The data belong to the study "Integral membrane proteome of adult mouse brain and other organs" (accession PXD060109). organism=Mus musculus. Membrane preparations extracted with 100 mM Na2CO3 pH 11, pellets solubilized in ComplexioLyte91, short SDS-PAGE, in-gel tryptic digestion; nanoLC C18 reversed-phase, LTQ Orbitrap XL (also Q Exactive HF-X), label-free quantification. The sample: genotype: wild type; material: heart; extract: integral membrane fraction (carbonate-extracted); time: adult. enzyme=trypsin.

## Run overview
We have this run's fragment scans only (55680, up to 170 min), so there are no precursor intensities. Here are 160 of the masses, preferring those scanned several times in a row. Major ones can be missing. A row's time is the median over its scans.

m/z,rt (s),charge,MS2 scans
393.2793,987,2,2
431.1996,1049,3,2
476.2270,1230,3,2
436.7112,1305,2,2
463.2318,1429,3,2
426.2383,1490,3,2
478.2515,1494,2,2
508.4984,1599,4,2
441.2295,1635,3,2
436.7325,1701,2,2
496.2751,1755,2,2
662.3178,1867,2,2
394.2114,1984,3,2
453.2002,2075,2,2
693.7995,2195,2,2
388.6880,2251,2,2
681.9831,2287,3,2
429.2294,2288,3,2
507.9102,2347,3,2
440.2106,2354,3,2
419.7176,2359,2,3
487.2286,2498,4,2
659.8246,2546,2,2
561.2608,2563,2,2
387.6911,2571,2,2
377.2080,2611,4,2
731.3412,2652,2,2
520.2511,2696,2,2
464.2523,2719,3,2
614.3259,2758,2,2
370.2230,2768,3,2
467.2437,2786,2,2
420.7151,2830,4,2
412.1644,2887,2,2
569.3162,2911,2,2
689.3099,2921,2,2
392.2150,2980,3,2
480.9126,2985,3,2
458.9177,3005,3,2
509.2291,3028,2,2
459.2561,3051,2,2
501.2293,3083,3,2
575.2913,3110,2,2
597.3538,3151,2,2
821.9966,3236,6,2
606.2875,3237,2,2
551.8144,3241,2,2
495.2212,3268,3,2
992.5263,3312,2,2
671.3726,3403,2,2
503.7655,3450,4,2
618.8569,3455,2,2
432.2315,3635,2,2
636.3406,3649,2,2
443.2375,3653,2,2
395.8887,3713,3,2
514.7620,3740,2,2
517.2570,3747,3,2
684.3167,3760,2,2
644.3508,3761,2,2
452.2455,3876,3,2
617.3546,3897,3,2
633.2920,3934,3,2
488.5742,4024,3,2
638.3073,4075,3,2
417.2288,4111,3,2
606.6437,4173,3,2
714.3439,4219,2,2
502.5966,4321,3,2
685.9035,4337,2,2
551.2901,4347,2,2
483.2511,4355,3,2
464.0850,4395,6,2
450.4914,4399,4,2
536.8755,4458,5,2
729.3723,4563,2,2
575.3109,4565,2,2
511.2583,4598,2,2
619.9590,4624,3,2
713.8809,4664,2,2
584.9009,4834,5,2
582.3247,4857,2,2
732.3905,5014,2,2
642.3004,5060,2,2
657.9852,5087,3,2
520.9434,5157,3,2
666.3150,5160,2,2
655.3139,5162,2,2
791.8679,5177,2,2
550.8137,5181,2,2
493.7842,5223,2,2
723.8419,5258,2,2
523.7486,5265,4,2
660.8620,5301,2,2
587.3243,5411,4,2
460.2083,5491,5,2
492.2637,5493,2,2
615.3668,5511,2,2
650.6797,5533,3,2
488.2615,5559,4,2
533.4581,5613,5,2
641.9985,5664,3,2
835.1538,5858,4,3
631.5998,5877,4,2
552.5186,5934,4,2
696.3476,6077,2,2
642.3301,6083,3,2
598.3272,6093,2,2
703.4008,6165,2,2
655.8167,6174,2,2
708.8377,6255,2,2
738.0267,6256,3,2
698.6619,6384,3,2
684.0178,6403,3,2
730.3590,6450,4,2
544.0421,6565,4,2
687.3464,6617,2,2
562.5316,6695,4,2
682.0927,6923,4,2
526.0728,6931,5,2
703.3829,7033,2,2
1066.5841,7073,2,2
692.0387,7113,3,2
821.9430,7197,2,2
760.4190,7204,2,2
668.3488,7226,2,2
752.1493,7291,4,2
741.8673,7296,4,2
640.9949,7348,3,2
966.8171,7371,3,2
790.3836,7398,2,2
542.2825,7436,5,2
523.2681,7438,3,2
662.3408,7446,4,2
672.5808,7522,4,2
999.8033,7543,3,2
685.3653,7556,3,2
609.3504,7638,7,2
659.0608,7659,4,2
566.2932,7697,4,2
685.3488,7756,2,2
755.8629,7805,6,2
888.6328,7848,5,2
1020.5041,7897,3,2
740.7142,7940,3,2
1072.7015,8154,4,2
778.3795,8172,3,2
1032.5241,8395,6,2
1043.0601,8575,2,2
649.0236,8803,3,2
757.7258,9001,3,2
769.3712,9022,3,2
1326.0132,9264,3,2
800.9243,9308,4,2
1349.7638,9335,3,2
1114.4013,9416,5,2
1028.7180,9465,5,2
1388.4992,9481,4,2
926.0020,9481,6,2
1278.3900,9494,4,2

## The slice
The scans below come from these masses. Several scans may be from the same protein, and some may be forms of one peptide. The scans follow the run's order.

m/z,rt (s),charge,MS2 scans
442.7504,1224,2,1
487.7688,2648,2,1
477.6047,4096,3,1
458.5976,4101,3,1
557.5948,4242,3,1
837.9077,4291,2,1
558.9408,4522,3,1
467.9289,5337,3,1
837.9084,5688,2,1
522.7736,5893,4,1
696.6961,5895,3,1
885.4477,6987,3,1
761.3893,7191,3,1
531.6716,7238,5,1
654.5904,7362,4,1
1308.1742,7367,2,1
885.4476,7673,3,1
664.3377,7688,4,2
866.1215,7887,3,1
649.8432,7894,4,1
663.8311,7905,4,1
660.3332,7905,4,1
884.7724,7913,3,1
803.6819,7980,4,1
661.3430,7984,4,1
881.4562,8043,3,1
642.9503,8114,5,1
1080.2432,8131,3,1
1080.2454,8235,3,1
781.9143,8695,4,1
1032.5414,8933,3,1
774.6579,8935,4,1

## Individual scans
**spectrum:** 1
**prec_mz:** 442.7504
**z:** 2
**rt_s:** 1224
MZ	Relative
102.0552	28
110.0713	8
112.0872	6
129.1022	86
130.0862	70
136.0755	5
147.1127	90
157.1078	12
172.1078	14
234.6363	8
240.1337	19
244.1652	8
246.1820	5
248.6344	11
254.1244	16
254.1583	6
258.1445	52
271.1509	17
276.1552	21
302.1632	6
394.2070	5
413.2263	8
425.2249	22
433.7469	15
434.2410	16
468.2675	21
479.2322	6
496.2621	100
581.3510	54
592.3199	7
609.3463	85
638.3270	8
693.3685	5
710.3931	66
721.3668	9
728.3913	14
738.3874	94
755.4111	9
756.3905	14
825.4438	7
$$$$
Annotation: 102.0552: immonium E, 112.0872: immonium R-17, 129.1022: y1-18, 130.0862: y1-17, 147.1127: y1, 248.6344: b5^2+, 254.1583: b2, 258.1445: y2-18, 276.1552: y2, 425.2249: b4, 433.7469: parent-18^2+, 434.2410: parent-17^2+, 468.2675: a5, 479.2322: b5-17, 496.2621: b5, 581.3510: a6, 592.3199: b6-17, 609.3463: b6, 710.3931: a7, 721.3668: b7-17, 728.3913: y7, 738.3874: b7
Proposed sequence: RPGNALEK (confident)

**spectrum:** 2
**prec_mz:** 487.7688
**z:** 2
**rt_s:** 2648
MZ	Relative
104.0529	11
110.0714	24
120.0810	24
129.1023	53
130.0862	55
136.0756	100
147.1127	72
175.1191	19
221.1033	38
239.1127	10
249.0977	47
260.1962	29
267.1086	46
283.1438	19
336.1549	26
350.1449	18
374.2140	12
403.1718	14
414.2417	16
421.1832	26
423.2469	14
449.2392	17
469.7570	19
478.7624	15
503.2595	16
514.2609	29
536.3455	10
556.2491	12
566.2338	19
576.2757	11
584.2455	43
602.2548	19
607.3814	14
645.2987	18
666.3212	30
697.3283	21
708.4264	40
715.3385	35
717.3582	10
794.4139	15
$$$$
Annotation: 110.0714: immonium H, 129.1023: y1-18, 130.0862: y1-17, 136.0756: immonium Y, 147.1127: y1, 239.1127: a2, 249.0977: b2-18, 260.1962: y2, 267.1086: b2, 336.1549: TAY internal, 350.1449: b3-18, 414.2417: y7-18^2+, 421.1832: b4-18, 423.2469: y7^2+, 449.2392: TAYL internal, 478.7624: parent-18^2+, 536.3455: y4, 584.2455: b5-18, 602.2548: b5, 607.3814: y5, 697.3283: b6-18, 708.4264: y6, 715.3385: b6
Proposed sequence: EHTAYLIK (confident)
Further peaks fit a co-eluting peptide: YFNNEKYEAQR, 3+, precursor 487.90. Ions: 175.1191: y1, 374.2140: y3, 503.2595: y4, 666.3212: y5, 794.4139: y6

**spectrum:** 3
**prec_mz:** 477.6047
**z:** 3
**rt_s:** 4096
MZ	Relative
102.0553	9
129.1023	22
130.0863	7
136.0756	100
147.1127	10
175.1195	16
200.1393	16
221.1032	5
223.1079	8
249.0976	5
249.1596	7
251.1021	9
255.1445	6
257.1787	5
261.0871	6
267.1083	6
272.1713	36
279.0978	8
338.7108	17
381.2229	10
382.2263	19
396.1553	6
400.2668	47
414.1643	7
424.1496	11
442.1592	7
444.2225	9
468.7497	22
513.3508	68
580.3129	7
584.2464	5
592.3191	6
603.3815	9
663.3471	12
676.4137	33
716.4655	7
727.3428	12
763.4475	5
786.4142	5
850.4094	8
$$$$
Annotation: 102.0553: a1, 129.1023: y1-18, 130.0863: y1-17, 136.0756: immonium Y, 147.1127: y1, 249.0976: b2-18, 267.1083: b2, 584.2464: b5-18, 603.3815: y5, 716.4655: y6
Proposed sequence: EHTAYLIK[Carbamidomethyl]ALSK (unlikely)

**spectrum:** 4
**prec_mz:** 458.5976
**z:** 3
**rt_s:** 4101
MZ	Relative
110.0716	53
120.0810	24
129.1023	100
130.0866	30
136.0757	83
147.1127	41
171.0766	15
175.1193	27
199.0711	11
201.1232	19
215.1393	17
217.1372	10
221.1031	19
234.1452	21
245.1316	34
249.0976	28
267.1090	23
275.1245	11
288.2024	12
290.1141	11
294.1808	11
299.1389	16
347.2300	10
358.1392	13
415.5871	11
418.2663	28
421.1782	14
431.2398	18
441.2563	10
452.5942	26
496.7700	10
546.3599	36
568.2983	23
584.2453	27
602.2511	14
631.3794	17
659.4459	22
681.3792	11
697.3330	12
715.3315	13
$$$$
Against scan 2, the neutral mass is about 399.25 Da heavier. Recurring here: that scan's b2, b5 and y1. Moved by the same mass: scan 2's y2 to 659.4459 (y6 here).
Annotation: 110.0716: immonium H, 129.1023: y1-18, 130.0866: y1-17, 136.0757: immonium Y, 147.1127: y1, 201.1232: y4-17^2+, 234.1452: y2, 249.0976: b2-18, 267.1090: b2, 347.2300: y3, 415.5871: y11^3+, 418.2663: y4, 452.5942: parent-18^3+, 546.3599: y5, 584.2453: b5-18, 602.2511: b5, 659.4459: y6, 697.3330: b6-18
Proposed sequence: EHTAYLIKALSK (confident)

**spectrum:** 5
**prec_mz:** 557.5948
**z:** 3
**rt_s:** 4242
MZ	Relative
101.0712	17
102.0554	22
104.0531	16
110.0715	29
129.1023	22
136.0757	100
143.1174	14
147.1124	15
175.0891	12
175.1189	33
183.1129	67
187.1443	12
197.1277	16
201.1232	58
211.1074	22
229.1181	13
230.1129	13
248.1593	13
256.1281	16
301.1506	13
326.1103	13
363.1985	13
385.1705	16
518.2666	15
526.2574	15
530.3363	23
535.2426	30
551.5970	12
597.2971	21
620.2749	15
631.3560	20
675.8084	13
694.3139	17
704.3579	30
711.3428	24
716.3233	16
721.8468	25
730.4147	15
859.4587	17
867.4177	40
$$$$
Annotation: 102.0554: a1, 110.0715: immonium H, 136.0757: immonium Y, 175.1189: y1, 201.1232: a2, 211.1074: b2-18, 229.1181: b2, 363.1985: y3, 526.2574: y4, 551.5970: parent-18^3+, 597.2971: y5, 694.3139: y6-17, 711.3428: y6
Proposed sequence: EVESIGAHLNAYSTR with an aluminium ion in place of three protons (+23.958 Da); the site is not settled (possible)

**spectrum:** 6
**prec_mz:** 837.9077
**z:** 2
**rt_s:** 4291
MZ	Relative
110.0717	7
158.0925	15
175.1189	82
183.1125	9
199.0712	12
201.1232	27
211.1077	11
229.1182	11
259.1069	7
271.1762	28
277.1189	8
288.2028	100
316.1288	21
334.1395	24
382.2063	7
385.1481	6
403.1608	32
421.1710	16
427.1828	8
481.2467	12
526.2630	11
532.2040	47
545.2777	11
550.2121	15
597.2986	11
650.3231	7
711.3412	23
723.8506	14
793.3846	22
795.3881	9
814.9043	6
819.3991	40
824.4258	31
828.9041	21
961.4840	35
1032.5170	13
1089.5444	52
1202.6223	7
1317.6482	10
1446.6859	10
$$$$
Annotation: 110.0717: immonium H, 158.0925: y1-17, 175.1189: y1, 201.1232: a2, 211.1077: b2-18, 229.1182: b2, 481.2467: y8^2+, 526.2630: y4, 545.2777: y10^2+, 597.2986: y5, 650.3231: y12-18^2+, 711.3412: y6, 723.8506: y13^2+, 824.4258: y7, 828.9041: parent-18^2+, 961.4840: y8, 1032.5170: y9, 1089.5444: y10, 1202.6223: y11, 1317.6482: y12, 1446.6859: y13
Proposed sequence: EVES[Formyl]IGAHLNAYSTR (probable)

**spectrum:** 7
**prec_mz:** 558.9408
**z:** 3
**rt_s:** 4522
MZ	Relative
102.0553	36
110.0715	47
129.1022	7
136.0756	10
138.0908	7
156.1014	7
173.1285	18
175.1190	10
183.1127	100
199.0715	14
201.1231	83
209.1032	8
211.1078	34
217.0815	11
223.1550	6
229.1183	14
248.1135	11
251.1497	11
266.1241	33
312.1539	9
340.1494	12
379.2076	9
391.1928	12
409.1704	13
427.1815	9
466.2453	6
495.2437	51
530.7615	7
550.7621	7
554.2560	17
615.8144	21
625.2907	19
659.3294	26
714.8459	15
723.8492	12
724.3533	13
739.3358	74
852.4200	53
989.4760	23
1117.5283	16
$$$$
The same neutral mass as scan 6, at another charge, but 4 min later. A modification may sit on another residue here, which would move the fragments between the two sites. Shared peaks include that scan's b2, y1 and y13^2+.
Annotation: 102.0553: a1, 110.0715: immonium H, 136.0756: immonium Y, 175.1190: y1, 199.0715: ES-18 internal, 201.1231: a2, 209.1032: AH internal, 211.1078: b2-18, 217.0815: ES internal, 223.1550: HL-28 internal, 229.1183: b2, 251.1497: HL internal, 266.1241: GAH internal, 340.1494: b3-18, 379.2076: IGAH internal, 391.1928: y3, 427.1815: b4-18, 495.2437: y8^2+, 530.7615: y9^2+, 550.7621: y10-17^2+, 554.2560: y4, 615.8144: y11^2+, 625.2907: y5, 659.3294: y12^2+, 714.8459: y13-18^2+, 723.8492: y13^2+, 724.3533: y13^2+ isotope, 739.3358: y6, 852.4200: y7, 989.4760: y8, 1117.5283: y10
Proposed sequence: EVESIGAHLNAYS[Formyl]TR (possible); else EVESIGAHLNAYST[Formyl]R (unlikely)
The site of the modification is ambiguous.

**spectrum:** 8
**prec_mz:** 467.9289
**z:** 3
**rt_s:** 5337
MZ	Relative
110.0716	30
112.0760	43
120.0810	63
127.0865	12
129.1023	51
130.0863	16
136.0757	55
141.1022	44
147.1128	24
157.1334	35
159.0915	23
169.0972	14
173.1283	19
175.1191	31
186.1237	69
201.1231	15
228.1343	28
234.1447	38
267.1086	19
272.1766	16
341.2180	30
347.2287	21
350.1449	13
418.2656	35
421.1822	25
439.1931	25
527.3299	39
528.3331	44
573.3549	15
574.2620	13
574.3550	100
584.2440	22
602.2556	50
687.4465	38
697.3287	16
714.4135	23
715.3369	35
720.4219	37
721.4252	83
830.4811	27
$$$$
Compared with scan 4, this peptide measures about 27.99 Da heavier. Recurring here: that scan's b2, b5, y1, y2, y3 and y4. Moved by the same mass: scan 4's y5 to 574.3550.
Annotation: 110.0716: immonium H, 129.1023: y1-18, 130.0863: y1-17, 136.0757: immonium Y, 147.1128: y1, 201.1231: y4-17^2+, 228.1343: K[Formyl]A internal, 234.1447: y2, 267.1086: b2, 341.2180: IK[Formyl]A internal, 347.2287: y3, 350.1449: b3-18, 418.2656: y4, 421.1822: b4-18, 439.1931: b4, 574.2620: a5, 574.3550: y5, 584.2440: b5-18, 602.2556: b5, 697.3287: b6-18, 715.3369: b6
Proposed sequence: EHTAYLIK[Formyl]ALSK (probable)

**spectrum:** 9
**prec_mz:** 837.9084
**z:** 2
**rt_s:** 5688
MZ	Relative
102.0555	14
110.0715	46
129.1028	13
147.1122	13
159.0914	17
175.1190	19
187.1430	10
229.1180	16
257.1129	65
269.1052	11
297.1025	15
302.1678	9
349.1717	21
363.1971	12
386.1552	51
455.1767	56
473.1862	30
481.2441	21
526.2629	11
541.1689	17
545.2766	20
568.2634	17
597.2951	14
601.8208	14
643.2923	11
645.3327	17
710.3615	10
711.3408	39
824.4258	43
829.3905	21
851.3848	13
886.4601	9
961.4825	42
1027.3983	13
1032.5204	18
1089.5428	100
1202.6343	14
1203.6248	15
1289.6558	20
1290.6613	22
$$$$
Same precursor as scan 6, but 23 min later. A modification may sit on another residue here, which would move the fragments between the two sites. Shared peaks include scan 6's y6, y7, y8, y8^2+, y9, y10, y10^2+ and y11.
Annotation: 102.0555: immonium E, 110.0715: immonium H, 175.1190: y1, 229.1180: a2, 257.1129: b2, 363.1971: y3, 386.1552: b3, 455.1767: b4-18, 473.1862: b4, 481.2441: y8^2+, 526.2629: y4, 545.2766: y10^2+, 568.2634: b5-18, 597.2951: y5, 601.8208: y11^2+, 643.2923: b6, 645.3327: y12^2+, 711.3408: y6, 824.4258: y7, 829.3905: parent-17^2+, 851.3848: b8, 961.4825: y8, 1032.5204: y9, 1089.5428: y10, 1202.6343: y11, 1289.6558: y12, 1290.6613: y12 isotope
Proposed sequence: [Formyl]-EVESIGAHLNAYSTR (probable)

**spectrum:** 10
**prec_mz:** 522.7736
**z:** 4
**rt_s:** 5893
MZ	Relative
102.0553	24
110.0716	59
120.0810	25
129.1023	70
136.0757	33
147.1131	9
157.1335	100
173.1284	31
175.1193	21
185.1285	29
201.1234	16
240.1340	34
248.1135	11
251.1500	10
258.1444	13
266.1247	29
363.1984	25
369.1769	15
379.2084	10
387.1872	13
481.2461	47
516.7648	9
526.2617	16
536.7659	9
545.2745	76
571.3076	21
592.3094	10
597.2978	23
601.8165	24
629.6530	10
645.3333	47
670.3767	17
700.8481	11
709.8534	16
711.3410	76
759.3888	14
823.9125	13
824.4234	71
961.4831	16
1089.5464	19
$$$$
Relative to scan 9, this peptide measures about 413.26 Da heavier. The peaks in common include that scan's y6, y7, y8, y8^2+, y10, y10^2+, y11^2+ and y12^2+. Moved by the same mass: scan 9's b2 to 670.3767 (b6 here).
Annotation: 102.0553: immonium E, 110.0716: immonium H, 136.0757: immonium Y, 157.1335: a2, 173.1284: SI-28 internal, 175.1193: y1, 185.1285: b2, 201.1234: SI internal, 240.1340: EK-18 internal, 251.1500: HL internal, 258.1444: EK internal, 266.1247: GAH internal, 363.1984: y3, 369.1769: EKE-18 internal, 379.2084: IGAH internal, 387.1872: EKE internal, 481.2461: y8^2+, 516.7648: y9^2+, 526.2617: y4, 536.7659: y10-17^2+, 545.2745: y10^2+, 571.3076: b5, 592.3094: y16^3+, 597.2978: y5, 601.8165: y11^2+, 645.3333: y12^2+, 670.3767: b6, 700.8481: y13-18^2+, 709.8534: y13^2+, 711.3410: y6, 759.3888: y14^2+, 823.9125: y15^2+, 824.4234: y7, 961.4831: y8, 1089.5464: y10
Proposed sequence: ALEKEVESIGAHLNAYSTR (confident)

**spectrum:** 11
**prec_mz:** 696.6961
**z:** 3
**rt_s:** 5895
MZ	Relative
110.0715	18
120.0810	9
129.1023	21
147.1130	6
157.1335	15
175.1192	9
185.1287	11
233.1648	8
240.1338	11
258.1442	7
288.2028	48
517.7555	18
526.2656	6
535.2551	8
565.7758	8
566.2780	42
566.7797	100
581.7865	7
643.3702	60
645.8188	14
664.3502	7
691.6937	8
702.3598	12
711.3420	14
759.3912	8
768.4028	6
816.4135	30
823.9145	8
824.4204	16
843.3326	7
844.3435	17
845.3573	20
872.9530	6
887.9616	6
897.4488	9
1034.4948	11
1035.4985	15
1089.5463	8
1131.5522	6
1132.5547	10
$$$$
The same neutral mass as scan 10, in a different charge state and at about the same time. Shared peaks include scan 10's b2, y1, y4, y6, y7, y10, y14^2+ and y15^2+.
Annotation: 110.0715: immonium H, 157.1335: a2, 175.1192: y1, 185.1287: b2, 526.2656: y4, 711.3420: y6, 759.3912: y14^2+, 823.9145: y15^2+, 824.4204: y7, 887.9616: y16^2+, 1089.5463: y10
Proposed sequence: ALEKEVESIGAHLNAYSTR (confident)

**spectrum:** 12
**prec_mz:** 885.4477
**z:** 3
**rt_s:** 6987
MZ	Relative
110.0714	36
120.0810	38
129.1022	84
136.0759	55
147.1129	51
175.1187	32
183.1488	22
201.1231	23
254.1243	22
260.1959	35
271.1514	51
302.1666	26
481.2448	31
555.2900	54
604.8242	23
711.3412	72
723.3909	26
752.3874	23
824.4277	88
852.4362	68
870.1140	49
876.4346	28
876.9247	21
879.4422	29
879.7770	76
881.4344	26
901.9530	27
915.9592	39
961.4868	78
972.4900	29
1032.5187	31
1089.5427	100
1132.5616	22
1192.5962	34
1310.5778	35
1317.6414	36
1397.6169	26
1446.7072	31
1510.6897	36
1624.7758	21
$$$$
Relative to scan 9, the neutral mass is about 979.52 Da heavier. The peaks in common include that scan's y1, y6, y7, y8, y8^2+, y9 and y10.
Annotation: 110.0714: immonium H, 136.0759: immonium Y, 175.1187: y1, 254.1243: b2-17, 271.1514: b2, 481.2448: y8^2+, 555.2900: b10^2+, 604.8242: b11^2+, 711.3412: y6, 723.3909: b7, 824.4277: y7, 852.4362: b8, 879.4422: parent-18^3+, 879.7770: parent-17^3+, 901.9530: y16^2+, 915.9592: b17^2+, 961.4868: y8, 972.4900: b18^2+, 1032.5187: y9, 1089.5427: y10, 1192.5962: y22^2+, 1317.6414: y12, 1446.7072: y13
Proposed sequence: NRPGNALEKEVES[Formyl]IGAHLNAYSTR (probable)

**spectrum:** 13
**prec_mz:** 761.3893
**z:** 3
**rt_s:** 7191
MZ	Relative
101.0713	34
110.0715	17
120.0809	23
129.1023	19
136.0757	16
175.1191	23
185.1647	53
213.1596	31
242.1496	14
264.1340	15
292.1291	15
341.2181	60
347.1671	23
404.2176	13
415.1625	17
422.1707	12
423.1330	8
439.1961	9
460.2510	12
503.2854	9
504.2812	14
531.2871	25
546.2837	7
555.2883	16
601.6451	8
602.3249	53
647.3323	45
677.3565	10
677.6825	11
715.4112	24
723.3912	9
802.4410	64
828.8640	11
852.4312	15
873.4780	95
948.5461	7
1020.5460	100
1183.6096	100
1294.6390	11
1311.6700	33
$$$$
Compared with scan 12, this peptide measures about 372.18 Da lighter. Recurring here: scan 12's b7, b8 and b10^2+.
Annotation: 110.0715: immonium H, 136.0757: immonium Y, 546.2837: b10-18^2+, 555.2883: b10^2+, 723.3912: b7, 852.4312: b8
Proposed sequence: NRPGNALEKEVESIGAHLNAY (possible)

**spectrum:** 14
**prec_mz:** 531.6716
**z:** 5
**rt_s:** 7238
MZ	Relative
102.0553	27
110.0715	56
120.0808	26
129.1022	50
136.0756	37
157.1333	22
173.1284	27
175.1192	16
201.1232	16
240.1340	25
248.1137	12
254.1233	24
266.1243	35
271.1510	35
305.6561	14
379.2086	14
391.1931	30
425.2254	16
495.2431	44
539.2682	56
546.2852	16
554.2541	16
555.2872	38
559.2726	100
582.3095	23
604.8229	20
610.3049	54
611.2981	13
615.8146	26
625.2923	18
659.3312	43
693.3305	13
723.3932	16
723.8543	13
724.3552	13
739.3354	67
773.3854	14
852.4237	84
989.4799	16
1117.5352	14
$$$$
The same neutral mass as scan 12, at another charge, but 4 min later. A modification may sit on another residue here, which would move the fragments between the two sites. Recurring here: that scan's b2, b7, b8, b10^2+, b11^2+ and y1.
Annotation: 102.0553: immonium E, 110.0715: immonium H, 136.0756: immonium Y, 173.1284: SI-28 internal, 175.1192: y1, 201.1232: SI internal, 254.1233: b2-17, 266.1243: GAH internal, 271.1510: b2, 305.6561: b6^2+, 379.2086: IGAH internal, 391.1931: y3, 425.2254: b4, 495.2431: y8^2+, 539.2682: b5, 546.2852: b10-18^2+, 554.2541: y4, 555.2872: b10^2+, 559.2726: y10^2+, 582.3095: a6, 604.8229: b11^2+, 610.3049: b6, 615.8146: y11^2+, 625.2923: y5, 659.3312: y12^2+, 723.3932: b7, 723.8543: y13^2+, 724.3552: y13^2+ isotope, 739.3354: y6, 773.3854: y14^2+, 852.4237: b8, 989.4799: y8, 1117.5352: y10
Proposed sequence: NRPGNALEKEVESIGAHLNAYS[Formyl]TR (possible); else NRPGNALEKEVESIGAHLNAYST[Formyl]R (unlikely)
The site of the modification is ambiguous.

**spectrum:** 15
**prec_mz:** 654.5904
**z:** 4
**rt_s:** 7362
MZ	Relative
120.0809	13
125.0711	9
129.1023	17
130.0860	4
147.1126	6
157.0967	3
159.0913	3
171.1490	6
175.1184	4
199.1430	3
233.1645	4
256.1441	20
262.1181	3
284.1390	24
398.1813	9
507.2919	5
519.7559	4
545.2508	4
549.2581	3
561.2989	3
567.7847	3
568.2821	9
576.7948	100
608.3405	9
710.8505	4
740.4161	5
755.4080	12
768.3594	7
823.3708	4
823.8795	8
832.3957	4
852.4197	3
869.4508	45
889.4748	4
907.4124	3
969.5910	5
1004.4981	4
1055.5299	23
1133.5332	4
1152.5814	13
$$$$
Annotation: 171.1490: a2, 175.1184: y1, 199.1430: b2, 561.2989: y4, 710.8505: y12^2+, 740.4161: b7, 768.3594: y13^2+, 823.3708: y14-18^2+, 823.8795: y14-17^2+, 832.3957: y14^2+, 889.4748: y7, 1004.4981: y8, 1133.5332: y9
Proposed sequence: VVELLADIVQN[Deamidated]SSLEDSQIEKER (probable)

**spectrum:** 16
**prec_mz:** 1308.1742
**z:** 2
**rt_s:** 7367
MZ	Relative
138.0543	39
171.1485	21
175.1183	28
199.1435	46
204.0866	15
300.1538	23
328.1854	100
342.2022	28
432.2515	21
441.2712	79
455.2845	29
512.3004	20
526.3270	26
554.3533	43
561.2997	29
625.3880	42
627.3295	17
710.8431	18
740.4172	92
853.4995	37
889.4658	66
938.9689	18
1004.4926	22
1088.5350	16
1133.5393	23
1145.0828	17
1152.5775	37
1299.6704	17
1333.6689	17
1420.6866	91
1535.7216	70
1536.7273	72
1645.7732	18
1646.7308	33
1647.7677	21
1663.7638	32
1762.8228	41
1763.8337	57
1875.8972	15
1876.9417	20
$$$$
The same neutral mass as scan 15, at another charge and at about the same time. The peaks in common include that scan's b2, b7, y1, y4, y7, y8, y9 and y12^2+.
Annotation: 171.1485: a2, 175.1183: y1, 199.1435: b2, 300.1538: LAD internal, 328.1854: b3, 342.2022: VEL internal, 432.2515: y3, 441.2712: b4, 455.2845: VELL internal, 554.3533: b5, 561.2997: y4, 625.3880: b6, 710.8431: y12^2+, 740.4172: b7, 853.4995: b8, 889.4658: y7, 1004.4926: y8, 1133.5393: y9, 1299.6704: parent-17^2+, 1333.6689: y11, 1420.6866: y12, 1535.7216: y13, 1536.7273: y13 isotope, 1645.7732: y14-18, 1646.7308: y14-17, 1663.7638: y14, 1762.8228: y15, 1763.8337: y15 isotope, 1875.8972: y16
Proposed sequence: VVELLADIVQN[Deamidated]SSLEDSQIEKER (confident)

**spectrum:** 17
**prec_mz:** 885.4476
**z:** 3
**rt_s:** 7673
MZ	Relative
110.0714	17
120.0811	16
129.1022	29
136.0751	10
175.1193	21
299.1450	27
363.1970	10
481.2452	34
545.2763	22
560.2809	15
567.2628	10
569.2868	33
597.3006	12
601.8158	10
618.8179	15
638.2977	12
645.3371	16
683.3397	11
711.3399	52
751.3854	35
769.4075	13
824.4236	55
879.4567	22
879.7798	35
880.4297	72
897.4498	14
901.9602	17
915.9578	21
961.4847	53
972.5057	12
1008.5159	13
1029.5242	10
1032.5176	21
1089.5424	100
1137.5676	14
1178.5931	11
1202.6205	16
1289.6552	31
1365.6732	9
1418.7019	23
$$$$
Same precursor as scan 12, but 11 min later. A modification may sit on another residue here, which would move the fragments between the two sites. The peaks in common include that scan's b18^2+, y1, y6, y7, y8, y8^2+, y9 and y10.
Annotation: 110.0714: immonium H, 136.0751: immonium Y, 175.1193: y1, 299.1450: b2, 363.1970: y3, 481.2452: y8^2+, 545.2763: y10^2+, 560.2809: b10-18^2+, 567.2628: b5, 569.2868: b10^2+, 597.3006: y5, 601.8158: y11^2+, 618.8179: b11^2+, 638.2977: b6, 645.3371: y12^2+, 683.3397: b12^2+, 711.3399: y6, 751.3854: b7, 824.4236: y7, 879.4567: parent-18^3+, 879.7798: parent-17^3+, 880.4297: b8, 915.9578: b17^2+, 961.4847: y8, 972.5057: b18^2+, 1008.5159: b9, 1029.5242: b19^2+, 1032.5176: y9, 1089.5424: y10, 1137.5676: b10, 1178.5931: y22^2+, 1202.6205: y11, 1289.6552: y12, 1365.6732: b12, 1418.7019: y13
Proposed sequence: [Formyl]-NRPGNALEKEVESIGAHLNAYSTR (probable)

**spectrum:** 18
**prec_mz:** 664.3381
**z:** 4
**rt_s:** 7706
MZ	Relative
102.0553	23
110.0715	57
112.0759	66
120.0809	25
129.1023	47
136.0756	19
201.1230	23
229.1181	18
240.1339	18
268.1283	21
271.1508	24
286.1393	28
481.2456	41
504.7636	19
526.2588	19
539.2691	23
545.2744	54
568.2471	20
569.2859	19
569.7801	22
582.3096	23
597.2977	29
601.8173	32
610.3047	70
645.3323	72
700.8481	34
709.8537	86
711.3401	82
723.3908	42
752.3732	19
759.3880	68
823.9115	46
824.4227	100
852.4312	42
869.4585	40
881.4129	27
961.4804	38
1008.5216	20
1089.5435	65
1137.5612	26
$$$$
Same neutral mass as scan 12, at another charge, but 12 min later. A modification may sit on another residue here, which would move the fragments between the two sites. Recurring here: scan 12's b2, b7, b8, y6, y7, y8, y8^2+ and y10.
Annotation: 102.0553: immonium E, 110.0715: immonium H, 136.0756: immonium Y, 201.1230: SI internal, 229.1181: EV internal, 268.1283: EK[Formyl]-18 internal, 271.1508: b2, 286.1393: EK[Formyl] internal, 481.2456: y8^2+, 504.7636: b9^2+, 526.2588: y4, 539.2691: b5, 545.2744: y10^2+, 569.2859: b10^2+, 582.3096: a6, 597.2977: y5, 601.8173: y11^2+, 610.3047: b6, 645.3323: y12^2+, 700.8481: y13-18^2+, 709.8537: y13^2+, 711.3401: y6, 723.3908: b7, 759.3880: y14^2+, 823.9115: y15^2+, 824.4227: y7, 852.4312: b8, 961.4804: y8, 1008.5216: b9, 1089.5435: y10, 1137.5612: b10
Proposed sequence: NRPGNALEK[Formyl]EVESIGAHLNAYSTR (probable)

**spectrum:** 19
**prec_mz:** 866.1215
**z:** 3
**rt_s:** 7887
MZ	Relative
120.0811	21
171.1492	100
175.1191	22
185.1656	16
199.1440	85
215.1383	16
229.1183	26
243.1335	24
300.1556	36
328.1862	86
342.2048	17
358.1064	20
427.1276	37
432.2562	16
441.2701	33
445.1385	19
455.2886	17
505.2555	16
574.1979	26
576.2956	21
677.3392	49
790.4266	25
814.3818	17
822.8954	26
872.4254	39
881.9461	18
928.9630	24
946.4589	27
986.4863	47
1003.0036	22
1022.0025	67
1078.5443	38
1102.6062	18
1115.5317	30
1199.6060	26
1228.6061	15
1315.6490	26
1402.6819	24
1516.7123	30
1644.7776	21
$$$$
Annotation: 171.1492: a2, 175.1191: y1, 199.1440: b2, 215.1383: EL-28 internal, 229.1183: VE internal, 243.1335: EL internal, 300.1556: LAD internal, 328.1862: b3, 342.2048: VEL internal, 432.2562: y3, 441.2701: b4, 455.2886: VELL internal, 814.3818: y14-17^2+, 822.8954: y14^2+, 872.4254: y15^2+, 928.9630: y16^2+, 986.4863: y8, 1022.0025: y18^2+, 1078.5443: y19^2+, 1115.5317: y9, 1199.6060: y21^2+, 1228.6061: y10, 1315.6490: y11, 1402.6819: y12, 1516.7123: y13, 1644.7776: y14
Proposed sequence: VVELLADIVQNSSLED[Dehydrated]SQIEKER (possible); else VVELLADIVQNSSLEDS[Dehydrated]QIEKER (unlikely); else VVELLADIVQNSSLEDSQIE[Dehydrated]KER (unlikely)
The site of the modification is ambiguous.

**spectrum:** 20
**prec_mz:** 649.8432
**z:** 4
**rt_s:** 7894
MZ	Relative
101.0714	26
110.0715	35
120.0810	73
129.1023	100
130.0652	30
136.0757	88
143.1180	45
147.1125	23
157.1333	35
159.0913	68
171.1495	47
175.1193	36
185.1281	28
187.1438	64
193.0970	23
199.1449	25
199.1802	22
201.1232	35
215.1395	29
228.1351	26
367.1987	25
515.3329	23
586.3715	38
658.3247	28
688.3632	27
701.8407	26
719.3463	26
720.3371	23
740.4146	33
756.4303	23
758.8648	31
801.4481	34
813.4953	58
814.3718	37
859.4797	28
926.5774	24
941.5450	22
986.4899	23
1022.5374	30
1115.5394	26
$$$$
Annotation: 101.0714: immonium Q, 171.1495: a2, 175.1193: y1, 199.1449: b2, 658.3247: y11^2+, 701.8407: y12^2+, 740.4146: b7, 758.8648: y13^2+, 814.3718: y14-17^2+, 986.4899: y8, 1115.5394: y9
Proposed sequence: VVELLADIVQNSSLED[Dehydrated]SQIEKER (unlikely); else VVELLADIVQNSSLEDS[Dehydrated]QIEKER (unlikely); else VVELLADIVQNSSLEDSQIE[Dehydrated]KER (unlikely); else VVELLADIVQNSSLEDSQIEKE[Dehydrated]R (unlikely)
The site of the modification is ambiguous.

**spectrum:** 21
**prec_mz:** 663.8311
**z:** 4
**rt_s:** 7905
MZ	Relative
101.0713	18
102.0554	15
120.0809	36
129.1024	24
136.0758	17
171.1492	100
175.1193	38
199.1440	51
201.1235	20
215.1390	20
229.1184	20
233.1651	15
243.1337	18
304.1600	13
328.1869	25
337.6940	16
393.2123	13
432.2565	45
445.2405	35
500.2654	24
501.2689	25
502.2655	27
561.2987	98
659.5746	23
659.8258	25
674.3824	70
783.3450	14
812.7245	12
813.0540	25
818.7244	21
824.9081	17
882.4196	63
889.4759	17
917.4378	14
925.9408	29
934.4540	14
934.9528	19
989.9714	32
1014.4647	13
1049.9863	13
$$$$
Annotation: 101.0713: immonium Q, 102.0554: immonium E, 171.1492: a2, 175.1193: y1, 199.1440: b2, 201.1235: SL internal, 215.1390: EL-28 internal, 229.1184: VE internal, 243.1337: EL internal, 304.1600: y2, 328.1869: b3, 337.6940: y5^2+, 393.2123: y6-17^2+, 432.2565: y3, 445.2405: y7^2+, 561.2987: y4, 659.5746: parent-17^4+, 659.8258: parent-17^4+ isotope, 674.3824: y5, 818.7244: y21^3+, 889.4759: y7, 1014.4647: y17^2+, 1049.9863: y18^2+
Proposed sequence: VVELLADIVQNSSLEDSQIEKER plus a calcium ion in place of two protons (+37.947 Da), site not determined (possible)

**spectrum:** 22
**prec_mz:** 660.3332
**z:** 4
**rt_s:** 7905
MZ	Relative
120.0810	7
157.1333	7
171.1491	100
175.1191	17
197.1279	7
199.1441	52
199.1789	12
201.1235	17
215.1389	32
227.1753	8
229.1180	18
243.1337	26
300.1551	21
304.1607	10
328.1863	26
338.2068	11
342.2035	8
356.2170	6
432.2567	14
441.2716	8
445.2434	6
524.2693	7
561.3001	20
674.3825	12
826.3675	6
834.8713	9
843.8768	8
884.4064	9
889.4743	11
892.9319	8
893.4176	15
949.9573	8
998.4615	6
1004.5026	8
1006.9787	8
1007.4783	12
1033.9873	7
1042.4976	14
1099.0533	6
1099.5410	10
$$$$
Against scan 16, the neutral mass is about 22.97 Da heavier. Shared peaks include that scan's b2, b3, b4, y1, y3, y4, y7 and y8.
Annotation: 171.1491: a2, 175.1191: y1, 199.1441: b2, 199.1789: LL-28 internal, 201.1235: SL internal, 215.1389: EL-28 internal, 227.1753: LL internal, 229.1180: VE internal, 243.1337: EL internal, 300.1551: LAD internal, 304.1607: y2, 328.1863: b3, 338.2068: ELL-18 internal, 342.2035: VEL internal, 356.2170: ELL internal, 432.2567: y3, 441.2716: b4, 445.2434: y7^2+, 561.3001: y4, 674.3825: y5, 834.8713: y14-18^2+, 843.8768: y14^2+, 884.4064: y15-18^2+, 889.4743: y7, 893.4176: y15^2+, 949.9573: y16^2+, 998.4615: y17-18^2+, 1004.5026: y8, 1007.4783: y17^2+, 1033.9873: y18-18^2+, 1099.5410: y19^2+
Proposed sequence: VVELLADIVQNSSLEDSQIEKER + an aluminium ion in place of three protons (+23.958 Da) (site open) (probable)

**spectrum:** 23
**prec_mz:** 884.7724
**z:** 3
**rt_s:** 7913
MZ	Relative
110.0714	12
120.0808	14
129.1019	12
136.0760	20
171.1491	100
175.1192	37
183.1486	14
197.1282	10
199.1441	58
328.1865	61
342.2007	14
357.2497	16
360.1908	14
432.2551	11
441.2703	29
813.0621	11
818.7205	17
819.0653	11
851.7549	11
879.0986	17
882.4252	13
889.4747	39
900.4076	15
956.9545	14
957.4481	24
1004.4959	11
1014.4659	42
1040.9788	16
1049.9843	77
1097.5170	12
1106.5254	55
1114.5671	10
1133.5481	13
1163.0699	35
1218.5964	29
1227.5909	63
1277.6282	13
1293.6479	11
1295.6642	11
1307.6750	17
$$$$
Annotation: -
Proposed sequence: unknown

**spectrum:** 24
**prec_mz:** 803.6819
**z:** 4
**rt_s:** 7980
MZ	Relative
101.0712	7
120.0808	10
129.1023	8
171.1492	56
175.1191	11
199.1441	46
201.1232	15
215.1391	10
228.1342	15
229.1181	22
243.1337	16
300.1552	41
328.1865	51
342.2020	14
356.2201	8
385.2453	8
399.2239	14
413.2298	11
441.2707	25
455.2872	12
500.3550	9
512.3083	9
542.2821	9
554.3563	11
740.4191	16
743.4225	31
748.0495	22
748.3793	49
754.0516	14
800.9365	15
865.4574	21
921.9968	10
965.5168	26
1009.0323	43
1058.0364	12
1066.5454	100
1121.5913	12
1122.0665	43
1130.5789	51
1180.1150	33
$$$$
Against scan 16, the neutral mass is about 596.36 Da heavier. The peaks in common include that scan's b2, b3, b4, b5, b7 and y1. Shifted by that mass, divided by the ion's charge: scan 16's y12^2+ to 1009.0323 (y17^2+ here).
Annotation: 101.0712: immonium Q, 171.1492: a2, 175.1191: y1, 199.1441: b2, 201.1232: SL internal, 215.1391: EL-28 internal, 228.1342: VQ internal, 229.1181: VE internal, 243.1337: EL internal, 300.1552: LAD internal, 328.1865: b3, 342.2020: VEL internal, 356.2201: ELL internal, 399.2239: ADIV internal, 441.2707: b4, 455.2872: VELL internal, 500.3550: y4, 554.3563: b5, 740.4191: b7, 743.4225: y12^2+, 754.0516: y19^3+, 800.9365: y13^2+, 865.4574: y14^2+, 921.9968: y15^2+, 965.5168: y16^2+, 1009.0323: y17^2+, 1058.0364: y18-17^2+, 1066.5454: y18^2+, 1122.0665: y19-17^2+, 1130.5789: y19^2+, 1180.1150: y20^2+
Proposed sequence: VVELLADIVQN[Deamidated]SSLEDSQIEKERDVILR (confident)

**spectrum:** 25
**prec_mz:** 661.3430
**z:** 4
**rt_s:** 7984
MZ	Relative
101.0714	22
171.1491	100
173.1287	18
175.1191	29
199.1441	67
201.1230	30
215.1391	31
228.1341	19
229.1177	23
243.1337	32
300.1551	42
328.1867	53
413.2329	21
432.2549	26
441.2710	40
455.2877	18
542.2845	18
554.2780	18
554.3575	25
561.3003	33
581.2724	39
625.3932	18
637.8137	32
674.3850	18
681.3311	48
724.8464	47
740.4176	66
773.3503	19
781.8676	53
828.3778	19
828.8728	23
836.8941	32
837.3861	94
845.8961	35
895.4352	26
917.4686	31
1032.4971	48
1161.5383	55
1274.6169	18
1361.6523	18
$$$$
Compared with scan 22, this peptide measures about 4.04 Da heavier. The peaks in common include scan 22's b2, b3, b4, y1, y3, y4 and y5. Shifted by that mass, divided by the ion's charge: that scan's y14^2+ to 845.8961, y15^2+ to 895.4352.
Annotation: 101.0714: immonium Q, 171.1491: a2, 173.1287: SL-28 internal, 175.1191: y1, 199.1441: b2, 201.1230: SL internal, 215.1391: EL-28 internal, 228.1341: VQ internal, 229.1177: VE internal, 243.1337: EL internal, 300.1551: LAD internal, 328.1867: b3, 432.2549: y3, 441.2710: b4, 455.2877: VELL internal, 554.3575: b5, 561.3003: y4, 581.2724: y9^2+, 625.3932: b6, 637.8137: y10^2+, 674.3850: y5, 681.3311: y11^2+, 724.8464: y12^2+, 740.4176: b7, 773.3503: y13-17^2+, 781.8676: y13^2+, 836.8941: y14-18^2+, 837.3861: y14-17^2+, 845.8961: y14^2+, 895.4352: y15^2+, 917.4686: y7, 1032.4971: y8, 1161.5383: y9, 1274.6169: y10, 1361.6523: y11
Proposed sequence: VVELLADIVQNSSLEDS[Formyl]QIEKER (probable)

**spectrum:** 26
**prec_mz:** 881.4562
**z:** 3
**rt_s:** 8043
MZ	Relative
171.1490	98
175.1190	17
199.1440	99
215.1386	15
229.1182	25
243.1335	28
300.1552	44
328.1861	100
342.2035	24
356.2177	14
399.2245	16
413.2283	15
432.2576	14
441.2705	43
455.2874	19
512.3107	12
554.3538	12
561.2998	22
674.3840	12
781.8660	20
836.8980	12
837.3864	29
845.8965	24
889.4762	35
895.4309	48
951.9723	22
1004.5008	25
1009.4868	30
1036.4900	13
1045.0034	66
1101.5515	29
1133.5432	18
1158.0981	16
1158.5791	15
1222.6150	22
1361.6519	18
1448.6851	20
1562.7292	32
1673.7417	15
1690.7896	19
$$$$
The same neutral mass as scan 25, in a different charge state. A modification may sit on another residue here, which would move the fragments between the two sites. Recurring here: scan 25's y1, y3, y4, y5, y11, y13^2+, y14^2+ and y15^2+.
Annotation: 171.1490: a2, 175.1190: y1, 199.1440: b2, 215.1386: EL-28 internal, 229.1182: VE internal, 243.1335: EL internal, 300.1552: LAD internal, 328.1861: b3, 342.2035: VEL internal, 356.2177: ELL internal, 399.2245: ADIV internal, 432.2576: y3, 441.2705: b4, 455.2874: VELL internal, 554.3538: b5, 561.2998: y4, 674.3840: y5, 781.8660: y13^2+, 836.8980: y14-18^2+, 837.3864: y14-17^2+, 845.8965: y14^2+, 889.4762: y7, 895.4309: y15^2+, 951.9723: y16^2+, 1004.5008: y8, 1009.4868: y17^2+, 1036.4900: y18-17^2+, 1045.0034: y18^2+, 1101.5515: y19^2+, 1133.5432: y9, 1158.0981: y20^2+, 1222.6150: y21^2+, 1361.6519: y11, 1448.6851: y12, 1562.7292: y13, 1690.7896: y14
Proposed sequence: VVELLADIVQNSS[Formyl]LEDSQIEKER (likely); else VVELLADIVQNS[Formyl]SLEDSQIEKER (unlikely)
The site of the modification is ambiguous.

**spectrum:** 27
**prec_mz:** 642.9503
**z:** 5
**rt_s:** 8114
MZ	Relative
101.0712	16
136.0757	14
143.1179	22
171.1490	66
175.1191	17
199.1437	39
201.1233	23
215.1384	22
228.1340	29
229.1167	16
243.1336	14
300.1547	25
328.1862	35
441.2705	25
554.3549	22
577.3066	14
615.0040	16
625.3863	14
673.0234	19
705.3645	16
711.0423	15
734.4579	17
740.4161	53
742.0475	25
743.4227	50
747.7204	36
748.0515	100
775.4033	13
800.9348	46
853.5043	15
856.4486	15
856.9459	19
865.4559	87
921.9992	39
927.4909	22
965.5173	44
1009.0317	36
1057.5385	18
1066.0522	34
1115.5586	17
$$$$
Compared with scan 24, the neutral mass is about 0.98 Da lighter. Recurring here: scan 24's b7, y1, y12^2+, y13^2+, y14^2+, y15^2+, y16^2+ and y17^2+. Moved by the same mass, divided by the ion's charge: scan 24's y18^2+ to 1066.0522.
Annotation: 101.0712: immonium Q, 171.1490: a2, 175.1191: y1, 199.1437: b2, 201.1233: SL internal, 215.1384: EL-28 internal, 228.1340: VQ internal, 229.1167: VE internal, 243.1336: EL internal, 300.1547: LAD internal, 328.1862: b3, 441.2705: b4, 554.3549: b5, 577.3066: y14^3+, 615.0040: y15^3+, 625.3863: b6, 673.0234: y17^3+, 711.0423: y18^3+, 740.4161: b7, 743.4227: y12^2+, 800.9348: y13^2+, 853.5043: b8, 856.4486: y14-18^2+, 856.9459: y14-17^2+, 865.4559: y14^2+, 921.9992: y15^2+, 965.5173: y16^2+, 1009.0317: y17^2+, 1057.5385: y18-17^2+, 1066.0522: y18^2+
Proposed sequence: VVELLADIVQNSSLEDSQIEKERDVILR (confident)

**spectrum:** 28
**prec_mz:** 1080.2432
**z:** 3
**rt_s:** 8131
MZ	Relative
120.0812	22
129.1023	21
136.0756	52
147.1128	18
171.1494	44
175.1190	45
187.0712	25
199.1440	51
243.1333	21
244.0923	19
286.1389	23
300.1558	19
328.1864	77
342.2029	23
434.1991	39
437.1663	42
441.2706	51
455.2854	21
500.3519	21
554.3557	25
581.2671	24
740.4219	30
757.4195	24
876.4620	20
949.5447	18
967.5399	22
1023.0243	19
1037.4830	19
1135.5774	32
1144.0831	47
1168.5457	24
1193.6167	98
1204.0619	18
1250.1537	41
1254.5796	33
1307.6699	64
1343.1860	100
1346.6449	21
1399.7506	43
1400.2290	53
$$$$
Annotation: 171.1494: a2, 175.1190: y1, 187.0712: AD internal, 199.1440: b2, 243.1333: EL internal, 244.0923: S[Formyl]Q internal, 300.1558: LAD internal, 328.1864: b3, 342.2029: VEL internal, 441.2706: b4, 455.2854: VELL internal, 500.3519: y4, 554.3557: b5, 740.4219: b7, 757.4195: y12^2+, 1023.0243: y17^2+, 1135.5774: y19-17^2+, 1144.0831: y19^2+, 1193.6167: y20^2+, 1250.1537: y21^2+, 1307.6699: y22^2+, 1343.1860: y23^2+
Proposed sequence: VVELLADIVQNSSLEDS[Formyl]QIEKERDVILR (unlikely); else VVELLADIVQNSSLEDSQIEK[Formyl]ERDVILR (unlikely)
The site of the modification is ambiguous.

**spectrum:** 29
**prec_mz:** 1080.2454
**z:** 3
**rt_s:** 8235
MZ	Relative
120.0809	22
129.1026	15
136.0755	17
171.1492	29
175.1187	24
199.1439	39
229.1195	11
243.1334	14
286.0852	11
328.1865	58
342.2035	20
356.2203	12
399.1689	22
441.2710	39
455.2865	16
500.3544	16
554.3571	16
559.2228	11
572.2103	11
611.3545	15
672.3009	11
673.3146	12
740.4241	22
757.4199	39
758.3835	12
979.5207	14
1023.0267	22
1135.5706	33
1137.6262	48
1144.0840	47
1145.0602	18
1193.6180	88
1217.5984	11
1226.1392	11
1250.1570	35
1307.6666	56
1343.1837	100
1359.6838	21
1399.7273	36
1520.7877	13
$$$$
Annotation: 171.1492: a2, 175.1187: y1, 199.1439: b2, 229.1195: VE internal, 243.1334: EL internal, 328.1865: b3, 342.2035: VEL internal, 356.2203: ELL internal, 441.2710: b4, 455.2865: VELL internal, 500.3544: y4, 554.3571: b5, 740.4241: b7, 757.4199: y12^2+, 979.5207: y16^2+, 1023.0267: y17^2+, 1135.5706: y19-17^2+, 1144.0840: y19^2+, 1193.6180: y20^2+, 1250.1570: y21^2+, 1307.6666: y22^2+, 1343.1837: y23^2+, 1399.7273: y24^2+, 1520.7877: y26^2+
Proposed sequence: VVELLADIVQNSSLEDS[Formyl]QIEKERDVILR (unlikely); else VVELLADIVQNSSLEDSQIEK[Formyl]ERDVILR (unlikely)
The site of the modification is ambiguous.

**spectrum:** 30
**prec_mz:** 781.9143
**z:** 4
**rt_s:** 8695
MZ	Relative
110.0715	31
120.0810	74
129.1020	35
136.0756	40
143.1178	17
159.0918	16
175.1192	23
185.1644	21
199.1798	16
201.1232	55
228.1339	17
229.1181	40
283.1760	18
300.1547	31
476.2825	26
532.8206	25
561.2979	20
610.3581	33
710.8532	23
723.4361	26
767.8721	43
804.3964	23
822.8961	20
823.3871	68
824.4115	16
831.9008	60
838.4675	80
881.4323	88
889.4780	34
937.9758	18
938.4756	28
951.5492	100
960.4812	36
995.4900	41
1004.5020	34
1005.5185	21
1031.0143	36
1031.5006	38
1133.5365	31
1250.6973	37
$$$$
Against scan 22, the neutral mass is about 486.32 Da heavier. Shared peaks include scan 22's y1, y4, y7 and y8.
Annotation: 175.1192: y1, 201.1232: a2, 228.1339: VQ internal, 229.1181: b2, 283.1760: PK[Carbamidomethyl] internal, 300.1547: LAD internal, 476.2825: b8^2+, 532.8206: b9^2+, 561.2979: y4, 610.3581: b5, 710.8532: y12^2+, 723.4361: PK[Carbamidomethyl]VVEL internal, 767.8721: y13^2+, 822.8961: y14-18^2+, 823.3871: y14-17^2+, 831.9008: y14^2+, 838.4675: b7, 881.4323: y15^2+, 889.4780: y7, 937.9758: y16^2+, 938.4756: y16^2+ isotope, 951.5492: b8, 995.4900: y17^2+, 1004.5020: y8, 1031.0143: y18^2+, 1133.5365: y9, 1250.6973: b11
Proposed sequence: DLPK[Carbamidomethyl]VVELLADIVQNSSLEDSQIEKER (likely)

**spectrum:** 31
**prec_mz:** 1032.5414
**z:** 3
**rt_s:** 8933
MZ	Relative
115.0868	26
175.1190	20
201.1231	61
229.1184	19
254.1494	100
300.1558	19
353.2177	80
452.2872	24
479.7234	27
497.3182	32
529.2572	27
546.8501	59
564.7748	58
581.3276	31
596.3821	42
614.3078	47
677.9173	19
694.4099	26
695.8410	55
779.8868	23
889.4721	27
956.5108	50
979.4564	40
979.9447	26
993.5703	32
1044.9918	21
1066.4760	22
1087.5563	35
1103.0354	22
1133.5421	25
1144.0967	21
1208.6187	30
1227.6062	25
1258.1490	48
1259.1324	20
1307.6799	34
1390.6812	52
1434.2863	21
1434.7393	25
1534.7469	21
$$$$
Annotation: 175.1190: y1, 201.1231: a2, 229.1184: b2, 300.1558: LAD internal, 353.2177: PK[Formyl]V internal, 452.2872: PK[Formyl]VV internal, 581.3276: b5, 694.4099: PK[Formyl]VVEL internal, 889.4721: y7, 956.5108: y25^3+, 1087.5563: y19^2+, 1133.5421: y9, 1144.0967: y20^2+, 1208.6187: y21^2+, 1258.1490: y22^2+, 1307.6799: y23^2+, 1534.7469: y13
Proposed sequence: DLPK[Formyl]VVELLADIVQNSSLEDSQIEKER (possible)

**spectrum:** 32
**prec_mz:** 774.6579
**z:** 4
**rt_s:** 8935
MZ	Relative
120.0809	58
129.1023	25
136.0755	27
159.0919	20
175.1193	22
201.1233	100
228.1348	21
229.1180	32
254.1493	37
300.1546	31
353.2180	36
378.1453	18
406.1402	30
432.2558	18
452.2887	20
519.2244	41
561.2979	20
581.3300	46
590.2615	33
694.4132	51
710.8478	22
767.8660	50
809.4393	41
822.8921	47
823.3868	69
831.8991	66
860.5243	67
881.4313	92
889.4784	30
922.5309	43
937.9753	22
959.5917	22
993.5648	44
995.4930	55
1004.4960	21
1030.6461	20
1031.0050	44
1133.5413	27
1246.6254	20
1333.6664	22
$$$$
Against scan 25, the neutral mass is about 453.26 Da heavier. Shared peaks include that scan's y1, y3 and y4.
Annotation: 175.1193: y1, 201.1233: a2, 228.1348: VQ internal, 229.1180: b2, 254.1493: PK[Formyl] internal, 300.1546: LAD internal, 353.2180: PK[Formyl]V internal, 432.2558: y3, 452.2887: PK[Formyl]VV internal, 561.2979: y4, 581.3300: b5, 694.4132: PK[Formyl]VVEL internal, 710.8478: y12^2+, 767.8660: y13^2+, 809.4393: b7, 822.8921: y14-18^2+, 823.3868: y14-17^2+, 831.8991: y14^2+, 881.4313: y15^2+, 889.4784: y7, 922.5309: b8, 937.9753: y16^2+, 995.4930: y17^2+, 1004.4960: y8, 1031.0050: y18^2+, 1133.5413: y9, 1246.6254: y10, 1333.6664: y11
Proposed sequence: DLPK[Formyl]VVELLADIVQNSSLEDSQIEKER (likely); else [Formyl]-DLPKVVELLADIVQNSSLEDSQIEKER (unlikely)
The site of the modification is ambiguous.

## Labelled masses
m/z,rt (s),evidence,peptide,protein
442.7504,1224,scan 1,RPGNALEK,Uqcrc1
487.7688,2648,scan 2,EHTAYLIK,Uqcrc1
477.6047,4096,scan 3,EHTAYLIK[Carbamidomethyl]ALSK (only a guess),"Uqcrc1, if the peptide is right"
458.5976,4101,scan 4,EHTAYLIKALSK,Uqcrc1
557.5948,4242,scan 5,"EVESIGAHLNAYSTR plus an aluminium ion in place of three protons (+23.958 Da), site not determined (only a guess)","Uqcrc1, if the peptide is right"
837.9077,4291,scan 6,EVES[Formyl]IGAHLNAYSTR,Uqcrc1
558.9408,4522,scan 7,EVESIGAHLNAYS[Formyl]TR (site uncertain),Uqcrc1
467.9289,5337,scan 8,EHTAYLIK[Formyl]ALSK,Uqcrc1
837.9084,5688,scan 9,[Formyl]-EVESIGAHLNAYSTR,Uqcrc1
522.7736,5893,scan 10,ALEKEVESIGAHLNAYSTR,Uqcrc1
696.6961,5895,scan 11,ALEKEVESIGAHLNAYSTR,Uqcrc1
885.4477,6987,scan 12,NRPGNALEKEVES[Formyl]IGAHLNAYSTR,Uqcrc1
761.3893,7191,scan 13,NRPGNALEKEVESIGAHLNAY (uncertain),"Uqcrc1, if the peptide is right"
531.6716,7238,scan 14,NRPGNALEKEVESIGAHLNAYS[Formyl]TR (site uncertain),Uqcrc1
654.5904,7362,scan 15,VVELLADIVQN[Deamidated]SSLEDSQIEKER,Uqcrc1
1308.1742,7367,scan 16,VVELLADIVQN[Deamidated]SSLEDSQIEKER,Uqcrc1
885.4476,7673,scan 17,[Formyl]-NRPGNALEKEVESIGAHLNAYSTR,Uqcrc1
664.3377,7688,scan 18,NRPGNALEK[Formyl]EVESIGAHLNAYSTR,Uqcrc1
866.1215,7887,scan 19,VVELLADIVQNSSLED[Dehydrated]SQIEKER (only a guess),"Uqcrc1, if the peptide is right"
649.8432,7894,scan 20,VVELLADIVQNSSLED[Dehydrated]SQIEKER (only a guess),"Uqcrc1, if the peptide is right"
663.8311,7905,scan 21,VVELLADIVQNSSLEDSQIEKER with a calcium ion in place of two protons (+37.947 Da); the site is not settled (only a guess),"Uqcrc1, if the peptide is right"
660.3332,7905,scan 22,VVELLADIVQNSSLEDSQIEKER with an aluminium ion in place of three protons (+23.958 Da) (unlocalised),Uqcrc1
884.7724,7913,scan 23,no label,-
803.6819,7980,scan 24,VVELLADIVQN[Deamidated]SSLEDSQIEKERDVILR,Uqcrc1
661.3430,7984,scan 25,VVELLADIVQNSSLEDS[Formyl]QIEKER,Uqcrc1
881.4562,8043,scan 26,VVELLADIVQNSS[Formyl]LEDSQIEKER (site uncertain),Uqcrc1
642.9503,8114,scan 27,VVELLADIVQNSSLEDSQIEKERDVILR,Uqcrc1
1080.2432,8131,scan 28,VVELLADIVQNSSLEDS[Formyl]QIEKERDVILR (only a guess),"Uqcrc1, if the peptide is right"
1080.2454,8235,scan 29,VVELLADIVQNSSLEDS[Formyl]QIEKERDVILR (only a guess),"Uqcrc1, if the peptide is right"
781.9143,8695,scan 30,DLPK[Carbamidomethyl]VVELLADIVQNSSLEDSQIEKER (uncertain),"Uqcrc1, if the peptide is right"
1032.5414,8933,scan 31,DLPK[Formyl]VVELLADIVQNSSLEDSQIEKER (only a guess),"Uqcrc1, if the peptide is right"
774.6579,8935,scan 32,DLPK[Formyl]VVELLADIVQNSSLEDSQIEKER (site uncertain),Uqcrc1

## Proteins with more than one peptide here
- Scans 1, 2, 4, 6, 7, 8, 9, 10, 11, 12, 14, 15, 16, 17, 18, 22, 24, 25, 26, 27 and 32: 9 peptides of Cytochrome b-c1 complex subunit 1, mitochondrial (Uqcrc1, Q9CZ13). These scans cover residues 103-170 of its 480 residues. Scans 3, 5, 13, 19, 20, 21, 28, 29, 30 and 31 may belong here too.